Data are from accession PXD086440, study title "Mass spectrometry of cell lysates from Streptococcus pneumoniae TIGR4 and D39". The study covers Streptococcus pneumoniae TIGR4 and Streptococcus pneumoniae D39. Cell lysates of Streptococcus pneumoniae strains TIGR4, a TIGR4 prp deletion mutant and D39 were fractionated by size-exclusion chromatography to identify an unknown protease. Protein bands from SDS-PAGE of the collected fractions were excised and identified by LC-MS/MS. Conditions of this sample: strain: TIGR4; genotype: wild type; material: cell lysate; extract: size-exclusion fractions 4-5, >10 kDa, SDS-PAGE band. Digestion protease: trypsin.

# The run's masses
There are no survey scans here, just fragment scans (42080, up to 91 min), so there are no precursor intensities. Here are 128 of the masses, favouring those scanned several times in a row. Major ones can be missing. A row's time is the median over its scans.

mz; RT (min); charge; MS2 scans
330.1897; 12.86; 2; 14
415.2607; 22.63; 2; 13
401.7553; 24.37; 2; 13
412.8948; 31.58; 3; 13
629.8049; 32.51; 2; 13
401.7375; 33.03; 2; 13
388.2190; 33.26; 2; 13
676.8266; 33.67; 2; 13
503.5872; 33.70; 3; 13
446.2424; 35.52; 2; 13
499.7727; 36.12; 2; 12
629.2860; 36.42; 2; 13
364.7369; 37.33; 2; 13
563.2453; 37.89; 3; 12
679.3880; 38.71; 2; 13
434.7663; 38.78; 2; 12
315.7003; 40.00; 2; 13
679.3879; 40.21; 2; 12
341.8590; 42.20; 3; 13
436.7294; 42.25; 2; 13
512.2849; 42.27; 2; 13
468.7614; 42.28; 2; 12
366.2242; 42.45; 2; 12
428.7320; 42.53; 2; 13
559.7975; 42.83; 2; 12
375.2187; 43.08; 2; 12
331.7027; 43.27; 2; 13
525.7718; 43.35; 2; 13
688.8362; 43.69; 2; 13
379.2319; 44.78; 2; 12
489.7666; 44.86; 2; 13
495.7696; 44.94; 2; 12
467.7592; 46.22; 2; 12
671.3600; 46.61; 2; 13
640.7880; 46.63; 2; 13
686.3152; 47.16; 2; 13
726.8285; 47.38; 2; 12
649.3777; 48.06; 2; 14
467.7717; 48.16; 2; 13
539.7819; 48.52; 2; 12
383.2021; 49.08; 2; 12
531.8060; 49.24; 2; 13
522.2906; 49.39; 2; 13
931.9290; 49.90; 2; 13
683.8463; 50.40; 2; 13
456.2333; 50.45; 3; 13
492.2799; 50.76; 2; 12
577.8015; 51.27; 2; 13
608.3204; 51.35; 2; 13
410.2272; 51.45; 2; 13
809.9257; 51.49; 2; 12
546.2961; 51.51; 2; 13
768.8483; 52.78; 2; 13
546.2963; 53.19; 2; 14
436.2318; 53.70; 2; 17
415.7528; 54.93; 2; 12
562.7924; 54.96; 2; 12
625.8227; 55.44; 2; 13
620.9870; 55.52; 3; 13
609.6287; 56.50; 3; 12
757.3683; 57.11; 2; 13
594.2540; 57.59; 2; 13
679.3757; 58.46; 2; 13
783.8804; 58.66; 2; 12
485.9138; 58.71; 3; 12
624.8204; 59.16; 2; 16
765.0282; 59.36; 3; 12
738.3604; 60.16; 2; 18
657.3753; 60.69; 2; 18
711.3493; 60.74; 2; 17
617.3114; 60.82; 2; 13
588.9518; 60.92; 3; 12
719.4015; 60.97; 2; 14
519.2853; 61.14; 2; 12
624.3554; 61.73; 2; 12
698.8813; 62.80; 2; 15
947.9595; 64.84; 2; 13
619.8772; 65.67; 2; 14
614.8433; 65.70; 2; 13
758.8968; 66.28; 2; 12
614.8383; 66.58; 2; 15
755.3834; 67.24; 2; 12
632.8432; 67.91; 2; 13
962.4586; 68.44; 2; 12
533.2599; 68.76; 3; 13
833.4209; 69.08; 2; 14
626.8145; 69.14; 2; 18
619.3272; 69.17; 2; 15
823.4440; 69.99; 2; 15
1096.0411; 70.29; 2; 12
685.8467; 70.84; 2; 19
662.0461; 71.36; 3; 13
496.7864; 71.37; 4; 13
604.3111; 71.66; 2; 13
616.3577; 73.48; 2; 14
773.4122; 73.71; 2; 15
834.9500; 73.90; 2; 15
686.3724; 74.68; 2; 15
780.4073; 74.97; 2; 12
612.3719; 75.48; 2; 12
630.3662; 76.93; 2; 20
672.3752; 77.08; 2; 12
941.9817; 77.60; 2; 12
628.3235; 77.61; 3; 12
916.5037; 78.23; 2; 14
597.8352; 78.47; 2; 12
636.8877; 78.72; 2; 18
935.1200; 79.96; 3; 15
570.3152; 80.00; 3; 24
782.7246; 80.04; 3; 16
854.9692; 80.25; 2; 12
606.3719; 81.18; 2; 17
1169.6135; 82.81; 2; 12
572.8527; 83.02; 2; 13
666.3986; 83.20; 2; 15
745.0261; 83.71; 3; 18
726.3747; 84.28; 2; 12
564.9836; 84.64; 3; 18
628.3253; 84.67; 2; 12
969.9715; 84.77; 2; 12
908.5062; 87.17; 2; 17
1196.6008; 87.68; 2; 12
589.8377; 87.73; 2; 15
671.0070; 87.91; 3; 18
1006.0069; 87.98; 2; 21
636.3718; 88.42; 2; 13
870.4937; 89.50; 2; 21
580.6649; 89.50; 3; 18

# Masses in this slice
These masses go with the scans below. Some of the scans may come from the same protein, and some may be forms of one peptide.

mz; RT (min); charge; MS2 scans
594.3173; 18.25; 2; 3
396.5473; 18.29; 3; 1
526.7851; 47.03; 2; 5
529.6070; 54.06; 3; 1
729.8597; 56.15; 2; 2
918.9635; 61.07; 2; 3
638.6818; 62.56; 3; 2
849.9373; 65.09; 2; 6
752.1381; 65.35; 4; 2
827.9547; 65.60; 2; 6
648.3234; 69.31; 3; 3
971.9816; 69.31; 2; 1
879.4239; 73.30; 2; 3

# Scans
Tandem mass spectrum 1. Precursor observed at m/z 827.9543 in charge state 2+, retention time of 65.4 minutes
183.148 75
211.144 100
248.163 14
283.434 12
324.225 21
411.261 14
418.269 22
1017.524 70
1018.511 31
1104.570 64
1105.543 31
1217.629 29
Possible identities:
1. AGVPLISPSATQDGLTK - 90%
From: Branched-chain amino acid ABC transporter, amino acid-binding protein (livJ, A0A0H2ZLW7)
Peak assignments:
248.163,y(2) +TK
418.269,y(4) +GL
1017.524,y(10)
1104.570,y(11) +S
1217.629,y(12) +I
211.144,int(PL)
411.261,int(PLIS)

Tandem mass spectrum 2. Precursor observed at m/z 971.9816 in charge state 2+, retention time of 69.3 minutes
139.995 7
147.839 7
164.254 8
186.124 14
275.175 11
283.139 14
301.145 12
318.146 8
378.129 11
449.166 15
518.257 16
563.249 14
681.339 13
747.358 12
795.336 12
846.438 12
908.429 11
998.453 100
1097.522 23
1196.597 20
Possible identities:
1. GKDFDAIVVPGYYNEAGK - 90%
From: Branched-chain amino acid ABC transporter, amino acid-binding protein (livJ, A0A0H2ZLW7)
Peak assignments:
275.175,y(3) +AGK
518.257,y(5) +NE
998.453,y(9)
1097.522,y(10) +V
1196.597,y(11) +V
186.124,b(2) +GK
301.145,b(3) +D
563.249,b(5) +FD
747.358,b(7) +AI
846.438,b(8) +V
283.139,b(3)-H2O
318.146,int(PGY)
378.129,int(DFD)
449.166,int(DFDA)

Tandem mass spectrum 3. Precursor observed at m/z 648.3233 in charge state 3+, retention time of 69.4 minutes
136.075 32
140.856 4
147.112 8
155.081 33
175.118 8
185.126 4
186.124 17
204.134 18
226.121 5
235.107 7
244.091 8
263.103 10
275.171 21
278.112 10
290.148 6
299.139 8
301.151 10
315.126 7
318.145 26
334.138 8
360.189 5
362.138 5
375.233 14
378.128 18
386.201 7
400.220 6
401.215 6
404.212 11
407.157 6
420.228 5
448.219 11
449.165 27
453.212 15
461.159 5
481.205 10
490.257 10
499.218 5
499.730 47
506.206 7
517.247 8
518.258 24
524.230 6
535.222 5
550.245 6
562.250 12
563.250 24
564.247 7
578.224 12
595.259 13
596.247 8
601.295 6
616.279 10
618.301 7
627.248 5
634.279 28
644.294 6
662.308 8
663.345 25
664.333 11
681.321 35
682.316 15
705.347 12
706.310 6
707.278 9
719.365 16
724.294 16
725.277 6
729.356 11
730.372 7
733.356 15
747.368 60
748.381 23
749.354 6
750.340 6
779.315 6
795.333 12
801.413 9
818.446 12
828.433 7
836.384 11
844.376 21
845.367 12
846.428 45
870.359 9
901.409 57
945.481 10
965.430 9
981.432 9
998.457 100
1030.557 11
Same neutral mass as scan 2, in a different charge state and at about the same time. Recurring here: that scan's b(2), b(3), b(5), b(7), b(8), y(3), y(5) and y(9).
Possible identities:
1. GKDFDAIVVPGYYNEAGK - 99%
From: Branched-chain amino acid ABC transporter, amino acid-binding protein (livJ, A0A0H2ZLW7)
Peak assignments:
147.112,y(1) +K
204.134,y(2) +G
275.171,y(3) +A
404.212,y(4) +E
518.258,y(5) +N
681.321,y(6) +Y
844.376,y(7) +Y
901.409,y(8) +G
998.457,y(9) +P
499.730,y(9)^2
748.381,y(14)^2
186.124,b(2) +GK
301.151,b(3) +D
448.219,b(4) +F
563.250,b(5) +D
634.279,b(6) +A
747.368,b(7) +I
846.428,b(8) +V
386.201,y(4)-H2O
981.432,y(9)-NH3
616.279,b(6)-H2O
729.356,b(7)-H2O
828.433,b(8)-H2O
818.446,a(8)
155.081,int(PG)
235.107,int(DF-CO)
244.091,int(NE)
263.103,int(DF)
278.112,int(YN)
318.145,int(PGY)
334.138,int(FDA)
378.128,int(DFD)
407.157,int(YNE)
449.165,int(DFDA)
481.205,int(PGYY)
724.294,int(PGYYNE)
136.075,imm(Y)

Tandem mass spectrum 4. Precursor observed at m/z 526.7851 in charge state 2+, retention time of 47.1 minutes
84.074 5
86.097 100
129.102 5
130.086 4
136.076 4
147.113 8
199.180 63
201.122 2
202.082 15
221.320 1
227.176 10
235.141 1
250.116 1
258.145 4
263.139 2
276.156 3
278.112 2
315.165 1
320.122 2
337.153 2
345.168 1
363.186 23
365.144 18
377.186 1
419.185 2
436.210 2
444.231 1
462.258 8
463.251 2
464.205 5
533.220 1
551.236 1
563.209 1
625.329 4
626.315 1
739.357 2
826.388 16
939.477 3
Possible identities:
1. IISNYVSEK - 99%
From: Branched-chain amino acid ABC transporter, amino acid-binding protein (livJ, A0A0H2ZLW7)
Peak assignments:
147.113,y(1) +K
276.156,y(2) +E
363.186,y(3) +S
462.258,y(4) +V
625.329,y(5) +Y
739.357,y(6) +N
826.388,y(7) +S
939.477,y(8) +I
227.176,b(2) +II
129.102,y(1)-H2O
130.086,y(1)-NH3
258.145,y(2)-H2O
199.180,a(2)
201.122,int(IS)
202.082,int(SN)
250.116,int(NY-CO)
263.139,int(YV)
278.112,int(NY)
315.165,int(ISN)
365.144,int(SNY)
86.097,imm(L/I)
136.076,imm(Y)

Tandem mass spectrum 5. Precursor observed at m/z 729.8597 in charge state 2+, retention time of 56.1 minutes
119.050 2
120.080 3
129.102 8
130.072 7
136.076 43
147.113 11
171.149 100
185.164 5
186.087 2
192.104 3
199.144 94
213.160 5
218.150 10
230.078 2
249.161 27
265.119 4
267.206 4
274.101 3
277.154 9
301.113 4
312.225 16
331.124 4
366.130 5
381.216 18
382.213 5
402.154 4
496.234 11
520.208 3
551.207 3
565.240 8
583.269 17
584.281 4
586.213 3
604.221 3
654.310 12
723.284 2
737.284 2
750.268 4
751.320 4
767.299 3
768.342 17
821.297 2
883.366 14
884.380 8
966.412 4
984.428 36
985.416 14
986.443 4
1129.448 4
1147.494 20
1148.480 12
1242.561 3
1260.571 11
Possible identities:
1. VVLYTDNASDYAK - 99%
From: Branched-chain amino acid ABC transporter, amino acid-binding protein (livJ, A0A0H2ZLW7)
Peak assignments:
147.113,y(1) +K
218.150,y(2) +A
381.216,y(3) +Y
496.234,y(4) +D
583.269,y(5) +S
654.310,y(6) +A
768.342,y(7) +N
883.366,y(8) +D
984.428,y(9) +T
1147.494,y(10) +Y
1260.571,y(11) +L
199.144,b(2) +VV
312.225,b(3) +L
129.102,y(1)-H2O
751.320,y(7)-NH3
966.412,y(9)-H2O
565.240,y(10)-H2O^2
1242.561,y(11)-H2O
171.149,a(2)
185.164,int(VL-CO)
186.087,int(NA)
213.160,int(VL)
230.078,int(DN)
249.161,int(LY-CO)
265.119,int(YT)
274.101,int(ASD)
277.154,int(LY)
301.113,int(DNA)
331.124,int(TDN)
366.130,int(SDY)
136.076,imm(Y)

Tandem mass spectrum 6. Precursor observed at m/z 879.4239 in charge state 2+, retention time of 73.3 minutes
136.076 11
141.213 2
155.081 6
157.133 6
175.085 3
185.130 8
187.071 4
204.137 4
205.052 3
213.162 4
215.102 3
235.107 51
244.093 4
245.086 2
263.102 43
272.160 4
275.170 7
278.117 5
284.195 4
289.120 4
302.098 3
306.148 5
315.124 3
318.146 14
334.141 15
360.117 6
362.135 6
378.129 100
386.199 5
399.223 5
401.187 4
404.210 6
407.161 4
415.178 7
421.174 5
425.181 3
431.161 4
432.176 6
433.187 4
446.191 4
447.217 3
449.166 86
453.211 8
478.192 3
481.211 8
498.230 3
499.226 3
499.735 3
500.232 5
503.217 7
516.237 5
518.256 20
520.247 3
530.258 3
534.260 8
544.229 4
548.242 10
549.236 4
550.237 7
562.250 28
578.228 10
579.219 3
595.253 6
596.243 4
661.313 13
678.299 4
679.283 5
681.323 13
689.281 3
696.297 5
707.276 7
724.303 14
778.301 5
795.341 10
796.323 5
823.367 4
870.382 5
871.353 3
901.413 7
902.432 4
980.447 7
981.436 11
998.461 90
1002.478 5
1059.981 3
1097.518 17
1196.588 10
Against scan 3, this peptide measures about 185.11 Da lighter. Recurring here: that scan's y(2), y(3), y(4), y(5), y(6), y(8), y(9) and y(9)^2. Moved by the same mass: scan 3's b(4) to 263.102 (b(2) here), b(5) to 378.129 (b(3) here), b(6) to 449.166 (b(4) here), b(7) to 562.250 (b(5) here), b(8) to 661.313 (b(6) here).
Possible identities:
1. DFDAIVVPGYYNEAGK - 99%
From: Branched-chain amino acid ABC transporter, amino acid-binding protein (livJ, A0A0H2ZLW7)
Peak assignments:
204.137,y(2) +GK
275.170,y(3) +A
404.210,y(4) +E
518.256,y(5) +N
681.323,y(6) +Y
901.413,y(8) +GY
998.461,y(9) +P
499.735,y(9)^2
1097.518,y(10) +V
1196.588,y(11) +V
263.102,b(2) +DF
378.129,b(3) +D
449.166,b(4) +A
562.250,b(5) +I
661.313,b(6) +V
386.199,y(4)-H2O
980.447,y(9)-H2O
981.436,y(9)-NH3
360.117,b(3)-H2O
431.161,b(4)-H2O
235.107,a(2)
421.174,a(4)
155.081,int(PG)
157.133,int(AI-CO)
185.130,int(AI)
187.071,int(DA)
244.093,int(NE)
284.195,int(AIV)
318.146,int(PGY)
334.141,int(FDA)
399.223,int(DAIV)
478.192,int(YNEA)
481.211,int(PGYY)
595.253,int(PGYYN)
136.076,imm(Y)

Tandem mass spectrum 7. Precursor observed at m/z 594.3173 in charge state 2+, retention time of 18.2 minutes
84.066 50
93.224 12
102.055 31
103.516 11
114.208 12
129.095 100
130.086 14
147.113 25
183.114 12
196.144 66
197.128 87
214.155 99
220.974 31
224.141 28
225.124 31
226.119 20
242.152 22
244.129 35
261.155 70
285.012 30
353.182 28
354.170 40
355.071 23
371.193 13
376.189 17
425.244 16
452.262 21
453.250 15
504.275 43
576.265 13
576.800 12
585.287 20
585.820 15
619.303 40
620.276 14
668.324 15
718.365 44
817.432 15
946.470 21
Possible identities:
1. QIEVVDKDNK - 99%
From: Branched-chain amino acid ABC transporter, amino acid-binding protein (livJ, A0A0H2ZLW7)
Peak assignments:
147.113,y(1) +K
261.155,y(2) +N
376.189,y(3) +D
504.275,y(4) +K
619.303,y(5) +D
718.365,y(6) +V
817.432,y(7) +V
946.470,y(8) +E
242.152,b(2) +QI
371.193,b(3) +E
130.086,y(1)-NH3
244.129,y(2)-NH3
224.141,b(2)-H2O
225.124,b(2)-NH3
353.182,b(3)-H2O
354.170,b(3)-NH3
214.155,a(2)
102.055,imm(E)

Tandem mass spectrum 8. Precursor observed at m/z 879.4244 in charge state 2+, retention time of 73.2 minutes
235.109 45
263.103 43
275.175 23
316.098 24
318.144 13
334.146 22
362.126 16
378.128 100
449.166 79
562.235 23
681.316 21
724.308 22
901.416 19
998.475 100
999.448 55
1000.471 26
The same precursor as scan 6 and at about the same time. Recurring here: that scan's b(2), b(3), b(4), y(3), y(6), y(8) and y(9).
Possible identities:
1. DFDAIVVPGYYNEAGK - 90%
From: Branched-chain amino acid ABC transporter, amino acid-binding protein (livJ, A0A0H2ZLW7)
Peak assignments:
275.175,y(3) +AGK
681.316,y(6) +YNE
901.416,y(8) +GY
998.475,y(9) +P
263.103,b(2) +DF
378.128,b(3) +D
449.166,b(4) +A
235.109,a(2)
318.144,int(PGY)

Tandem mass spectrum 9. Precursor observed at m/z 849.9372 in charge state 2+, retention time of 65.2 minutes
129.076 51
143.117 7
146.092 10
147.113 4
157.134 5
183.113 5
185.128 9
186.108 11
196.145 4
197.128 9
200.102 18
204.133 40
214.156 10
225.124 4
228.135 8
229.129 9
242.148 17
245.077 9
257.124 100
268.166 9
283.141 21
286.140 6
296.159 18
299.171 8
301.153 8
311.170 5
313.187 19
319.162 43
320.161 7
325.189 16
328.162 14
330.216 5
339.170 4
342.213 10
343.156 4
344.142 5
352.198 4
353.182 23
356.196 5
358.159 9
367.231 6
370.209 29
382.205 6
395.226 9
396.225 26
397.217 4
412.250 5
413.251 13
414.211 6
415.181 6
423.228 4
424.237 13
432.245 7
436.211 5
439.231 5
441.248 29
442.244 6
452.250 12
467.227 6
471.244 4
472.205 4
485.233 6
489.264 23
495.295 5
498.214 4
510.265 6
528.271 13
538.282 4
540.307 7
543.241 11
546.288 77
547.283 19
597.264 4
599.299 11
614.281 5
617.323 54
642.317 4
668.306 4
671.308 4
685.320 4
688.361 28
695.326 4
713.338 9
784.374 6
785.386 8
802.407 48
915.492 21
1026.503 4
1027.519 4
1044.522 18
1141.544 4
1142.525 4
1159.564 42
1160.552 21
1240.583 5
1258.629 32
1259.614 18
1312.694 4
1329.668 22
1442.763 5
Possible identities:
1. GAQLAVDEINAAGGIDGK - 99%
From: Branched-chain amino acid ABC transporter, amino acid-binding protein (livJ, A0A0H2ZLW7)
Peak assignments:
147.113,y(1) +K
204.133,y(2) +G
319.162,y(3) +D
432.245,y(4) +I
489.264,y(5) +G
546.288,y(6) +G
617.323,y(7) +A
688.361,y(8) +A
802.407,y(9) +N
915.492,y(10) +I
1044.522,y(11) +E
1159.564,y(12) +D
1258.629,y(13) +V
1329.668,y(14) +A
1442.763,y(15) +L
257.124,b(3) +GAQ
370.209,b(4) +L
441.248,b(5) +A
540.307,b(6) +V
784.374,b(8) +DE
301.153,y(3)-H2O
528.271,y(6)-H2O
785.386,y(9)-NH3
1027.519,y(11)-NH3
1141.544,y(12)-H2O
1142.525,y(12)-NH3
352.198,b(4)-H2O
353.182,b(4)-NH3
423.228,b(5)-H2O
229.129,a(3)
342.213,a(4)
413.251,a(5)
157.134,int(LA-CO)
185.128,int(LA)
200.102,int(AQ)
214.156,int(QL-CO)
228.135,int(IN)
242.148,int(QL)
245.077,int(DE)
286.140,int(AVD)
299.171,int(INA)
313.187,int(AQL)
358.159,int(DEI)
415.181,int(AVDE)
472.205,int(DEIN)

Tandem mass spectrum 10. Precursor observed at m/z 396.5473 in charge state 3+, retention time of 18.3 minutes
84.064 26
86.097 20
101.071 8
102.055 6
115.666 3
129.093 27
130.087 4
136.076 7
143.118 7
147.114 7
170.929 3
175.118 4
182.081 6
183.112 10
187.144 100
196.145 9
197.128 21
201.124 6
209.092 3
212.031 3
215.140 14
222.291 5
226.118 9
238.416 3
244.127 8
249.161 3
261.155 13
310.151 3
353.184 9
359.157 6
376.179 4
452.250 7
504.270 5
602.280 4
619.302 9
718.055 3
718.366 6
The same neutral mass as scan 7, at another charge and at about the same time. Recurring here: that scan's y(1), y(2), y(3), y(4), y(5) and y(6).
Possible identities:
1. QIEVVDKDNK - 99%
From: Branched-chain amino acid ABC transporter, amino acid-binding protein (livJ, A0A0H2ZLW7)
Peak assignments:
147.114,y(1) +K
261.155,y(2) +N
376.179,y(3) +D
504.270,y(4) +K
619.302,y(5) +D
310.151,y(5)^2
718.366,y(6) +V
130.087,y(1)-NH3
244.127,y(2)-NH3
359.157,y(3)-NH3
602.280,y(5)-NH3
353.184,b(3)-H2O
452.250,b(4)-H2O
101.071,a(1)
86.097,imm(L/I)
102.055,imm(E)

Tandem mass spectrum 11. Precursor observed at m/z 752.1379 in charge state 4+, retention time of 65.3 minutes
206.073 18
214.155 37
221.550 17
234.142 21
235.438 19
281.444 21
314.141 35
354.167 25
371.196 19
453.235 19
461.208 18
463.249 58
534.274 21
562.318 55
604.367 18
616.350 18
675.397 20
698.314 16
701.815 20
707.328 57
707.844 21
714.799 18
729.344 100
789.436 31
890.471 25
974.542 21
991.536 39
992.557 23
Possible identities:
1. QIEVVDKDNKSETAEAASVTTNLVTQSK - 90%
From: Branched-chain amino acid ABC transporter, amino acid-binding protein (livJ, A0A0H2ZLW7)
Peak assignments:
234.142,y(2) +SK
463.249,y(4) +TQ
562.318,y(5) +V
675.397,y(6) +L
789.436,y(7) +N
991.536,y(9) +TT
371.196,b(3) +QIE
354.167,b(3)-NH3
453.235,b(4)-NH3
214.155,a(2)

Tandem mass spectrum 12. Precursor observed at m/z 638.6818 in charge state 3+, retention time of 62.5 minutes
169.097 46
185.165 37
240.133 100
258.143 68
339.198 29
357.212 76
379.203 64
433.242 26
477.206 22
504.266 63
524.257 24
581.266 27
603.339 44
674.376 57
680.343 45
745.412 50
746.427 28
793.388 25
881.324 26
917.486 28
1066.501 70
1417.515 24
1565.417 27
Possible identities:
1. VSAVVGPATSGATAAAVANATK - 90%
From: Branched-chain amino acid ABC transporter, amino acid-binding protein (livJ, A0A0H2ZLW7)
Peak assignments:
433.242,y(4)
603.339,y(6) +VA
674.376,y(7) +A
745.412,y(8) +A
917.486,y(10) +TA
258.143,b(3) +VSA
357.212,b(4) +V
169.097,b(2)-H2O
240.133,b(3)-H2O
339.198,b(4)-H2O

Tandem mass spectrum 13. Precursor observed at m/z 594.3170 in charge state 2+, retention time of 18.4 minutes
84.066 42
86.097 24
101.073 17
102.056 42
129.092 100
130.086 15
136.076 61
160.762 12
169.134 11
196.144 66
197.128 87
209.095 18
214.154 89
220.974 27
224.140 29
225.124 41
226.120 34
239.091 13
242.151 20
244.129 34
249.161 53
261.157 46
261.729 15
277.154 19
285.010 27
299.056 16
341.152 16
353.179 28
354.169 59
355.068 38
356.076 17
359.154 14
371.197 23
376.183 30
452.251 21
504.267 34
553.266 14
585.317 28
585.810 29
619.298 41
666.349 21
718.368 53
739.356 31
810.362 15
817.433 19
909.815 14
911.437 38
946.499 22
The same precursor as scan 7 and at about the same time. Shared peaks include scan 7's b(2), b(3), y(2), y(3), y(5), y(6) and y(7).
Possible identities:
1. QIEVVDKDNK - 99%
From: Branched-chain amino acid ABC transporter, amino acid-binding protein (livJ, A0A0H2ZLW7)
Peak assignments:
261.157,y(2) +NK
376.183,y(3) +D
619.298,y(5) +DK
718.368,y(6) +V
817.433,y(7) +V
946.499,y(8) +E
242.151,b(2) +QI
371.197,b(3) +E
130.086,y(1)-NH3
244.129,y(2)-NH3
359.154,y(3)-NH3
224.140,b(2)-H2O
225.124,b(2)-NH3
353.179,b(3)-H2O
354.169,b(3)-NH3
452.251,b(4)-H2O
666.349,b(6)-H2O
101.073,a(1)
214.154,a(2)
585.317,precursor-H2O^2
585.810,precursor-NH3^2
86.097,imm(L/I)
102.056,imm(E)

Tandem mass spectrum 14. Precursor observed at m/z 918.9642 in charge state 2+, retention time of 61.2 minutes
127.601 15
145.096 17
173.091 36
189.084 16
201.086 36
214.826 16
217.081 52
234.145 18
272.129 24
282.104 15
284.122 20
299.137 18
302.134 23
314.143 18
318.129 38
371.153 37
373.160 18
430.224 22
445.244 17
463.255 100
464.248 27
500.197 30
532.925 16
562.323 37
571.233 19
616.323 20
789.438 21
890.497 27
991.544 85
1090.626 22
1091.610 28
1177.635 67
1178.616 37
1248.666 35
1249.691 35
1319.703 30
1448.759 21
Relative to scan 11, the neutral mass is about 1168.61 Da lighter. Shared peaks include that scan's y(2), y(4), y(5), y(7) and y(9).
Possible identities:
1. SETAEAASVTTNLVTQSK - 99%
From: Branched-chain amino acid ABC transporter, amino acid-binding protein (livJ, A0A0H2ZLW7)
Peak assignments:
234.145,y(2) +SK
463.255,y(4) +TQ
562.323,y(5) +V
789.438,y(7) +NL
890.497,y(8) +T
991.544,y(9) +T
1090.626,y(10) +V
1177.635,y(11) +S
1248.666,y(12) +A
1319.703,y(13) +A
1448.759,y(14) +E
217.081,b(2) +SE
318.129,b(3) +T
445.244,y(4)-H2O
616.323,y(12)-NH3^2
371.153,b(4)-H2O
500.197,b(5)-H2O
571.233,b(6)-H2O
189.084,a(2)
145.096,int(TA-CO)
173.091,int(TA)
201.086,int(AE)
284.122,int(ETA-H2O)
302.134,int(ETA)

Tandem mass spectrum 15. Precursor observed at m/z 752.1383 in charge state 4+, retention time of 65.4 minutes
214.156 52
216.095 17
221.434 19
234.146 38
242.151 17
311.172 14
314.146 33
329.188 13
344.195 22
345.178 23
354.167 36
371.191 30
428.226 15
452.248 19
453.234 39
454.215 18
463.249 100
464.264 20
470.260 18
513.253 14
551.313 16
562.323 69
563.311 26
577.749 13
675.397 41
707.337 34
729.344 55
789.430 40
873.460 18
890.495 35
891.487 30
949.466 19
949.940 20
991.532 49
The same precursor as scan 11 and at about the same time. Recurring here: that scan's b(3), y(2), y(4), y(5), y(6) and y(9).
Possible identities:
1. QIEVVDKDNKSETAEAASVTTNLVTQSK - 90%
From: Branched-chain amino acid ABC transporter, amino acid-binding protein (livJ, A0A0H2ZLW7)
Peak assignments:
234.146,y(2) +SK
463.249,y(4) +TQ
562.323,y(5) +V
675.397,y(6) +L
890.495,y(8) +TN
991.532,y(9) +T
242.151,b(2) +QI
371.191,b(3) +E
470.260,b(4) +V
344.195,y(3)-H2O
345.178,y(3)-NH3
873.460,y(8)-NH3
354.167,b(3)-NH3
452.248,b(4)-H2O
453.234,b(4)-NH3
551.313,b(5)-H2O
949.466,b(18)-H2O^2
949.940,b(18)-NH3^2
214.156,a(2)
216.095,int(TN)

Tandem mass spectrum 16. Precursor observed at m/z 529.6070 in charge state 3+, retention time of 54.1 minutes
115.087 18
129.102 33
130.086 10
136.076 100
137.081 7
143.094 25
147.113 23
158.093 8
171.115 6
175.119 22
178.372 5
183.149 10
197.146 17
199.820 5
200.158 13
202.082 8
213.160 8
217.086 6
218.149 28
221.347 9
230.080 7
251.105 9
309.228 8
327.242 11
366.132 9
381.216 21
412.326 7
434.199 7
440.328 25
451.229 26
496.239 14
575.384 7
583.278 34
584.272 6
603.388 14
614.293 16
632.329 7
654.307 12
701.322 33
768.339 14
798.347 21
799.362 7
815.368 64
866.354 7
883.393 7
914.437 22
Relative to scan 5, this peptide measures about 128.09 Da heavier. Recurring here: scan 5's y(1), y(2), y(3), y(4), y(5), y(6) and y(7). Shifted by that mass: that scan's b(2) to 327.242 (b(3) here), b(3) to 440.328 (b(4) here).
Possible identities:
1. KVVLYTDNASDYAK - 99%
From: Branched-chain amino acid ABC transporter, amino acid-binding protein (livJ, A0A0H2ZLW7)
Peak assignments:
147.113,y(1) +K
218.149,y(2) +A
381.216,y(3) +Y
496.239,y(4) +D
583.278,y(5) +S
654.307,y(6) +A
768.339,y(7) +N
883.393,y(8) +D
327.242,b(3) +KVV
440.328,b(4) +L
603.388,b(5) +Y
129.102,y(1)-H2O
130.086,y(1)-NH3
866.354,y(8)-NH3
309.228,b(3)-H2O
412.326,a(4)
213.160,int(VL)
366.132,int(SDY)
136.076,imm(Y)

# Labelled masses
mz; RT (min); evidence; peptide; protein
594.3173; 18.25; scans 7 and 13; QIEVVDKDNK; livJ
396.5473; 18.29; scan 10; QIEVVDKDNK; livJ
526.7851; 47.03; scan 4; IISNYVSEK; livJ
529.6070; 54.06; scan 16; KVVLYTDNASDYAK; livJ
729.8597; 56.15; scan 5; VVLYTDNASDYAK; livJ
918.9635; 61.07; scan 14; SETAEAASVTTNLVTQSK; livJ
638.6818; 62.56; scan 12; VSAVVGPATSGATAAAVANATK; livJ
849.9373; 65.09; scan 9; GAQLAVDEINAAGGIDGK; livJ
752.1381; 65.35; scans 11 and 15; QIEVVDKDNKSETAEAASVTTNLVTQSK; livJ
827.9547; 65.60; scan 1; AGVPLISPSATQDGLTK; livJ
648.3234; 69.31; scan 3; GKDFDAIVVPGYYNEAGK; livJ
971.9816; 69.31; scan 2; GKDFDAIVVPGYYNEAGK; livJ
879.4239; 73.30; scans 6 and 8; DFDAIVVPGYYNEAGK; livJ

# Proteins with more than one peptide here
- Scans 1, 2, 3, 4, 5, 6, 7, 8, 9, 10, 11, 12, 13, 14, 15 and 16: 11 peptides of Branched-chain amino acid ABC transporter, amino acid-binding protein (livJ, A0A0H2ZLW7). These scans cover residues 63-147, 165-173, 178-191 and 227-244 of its 386 residues.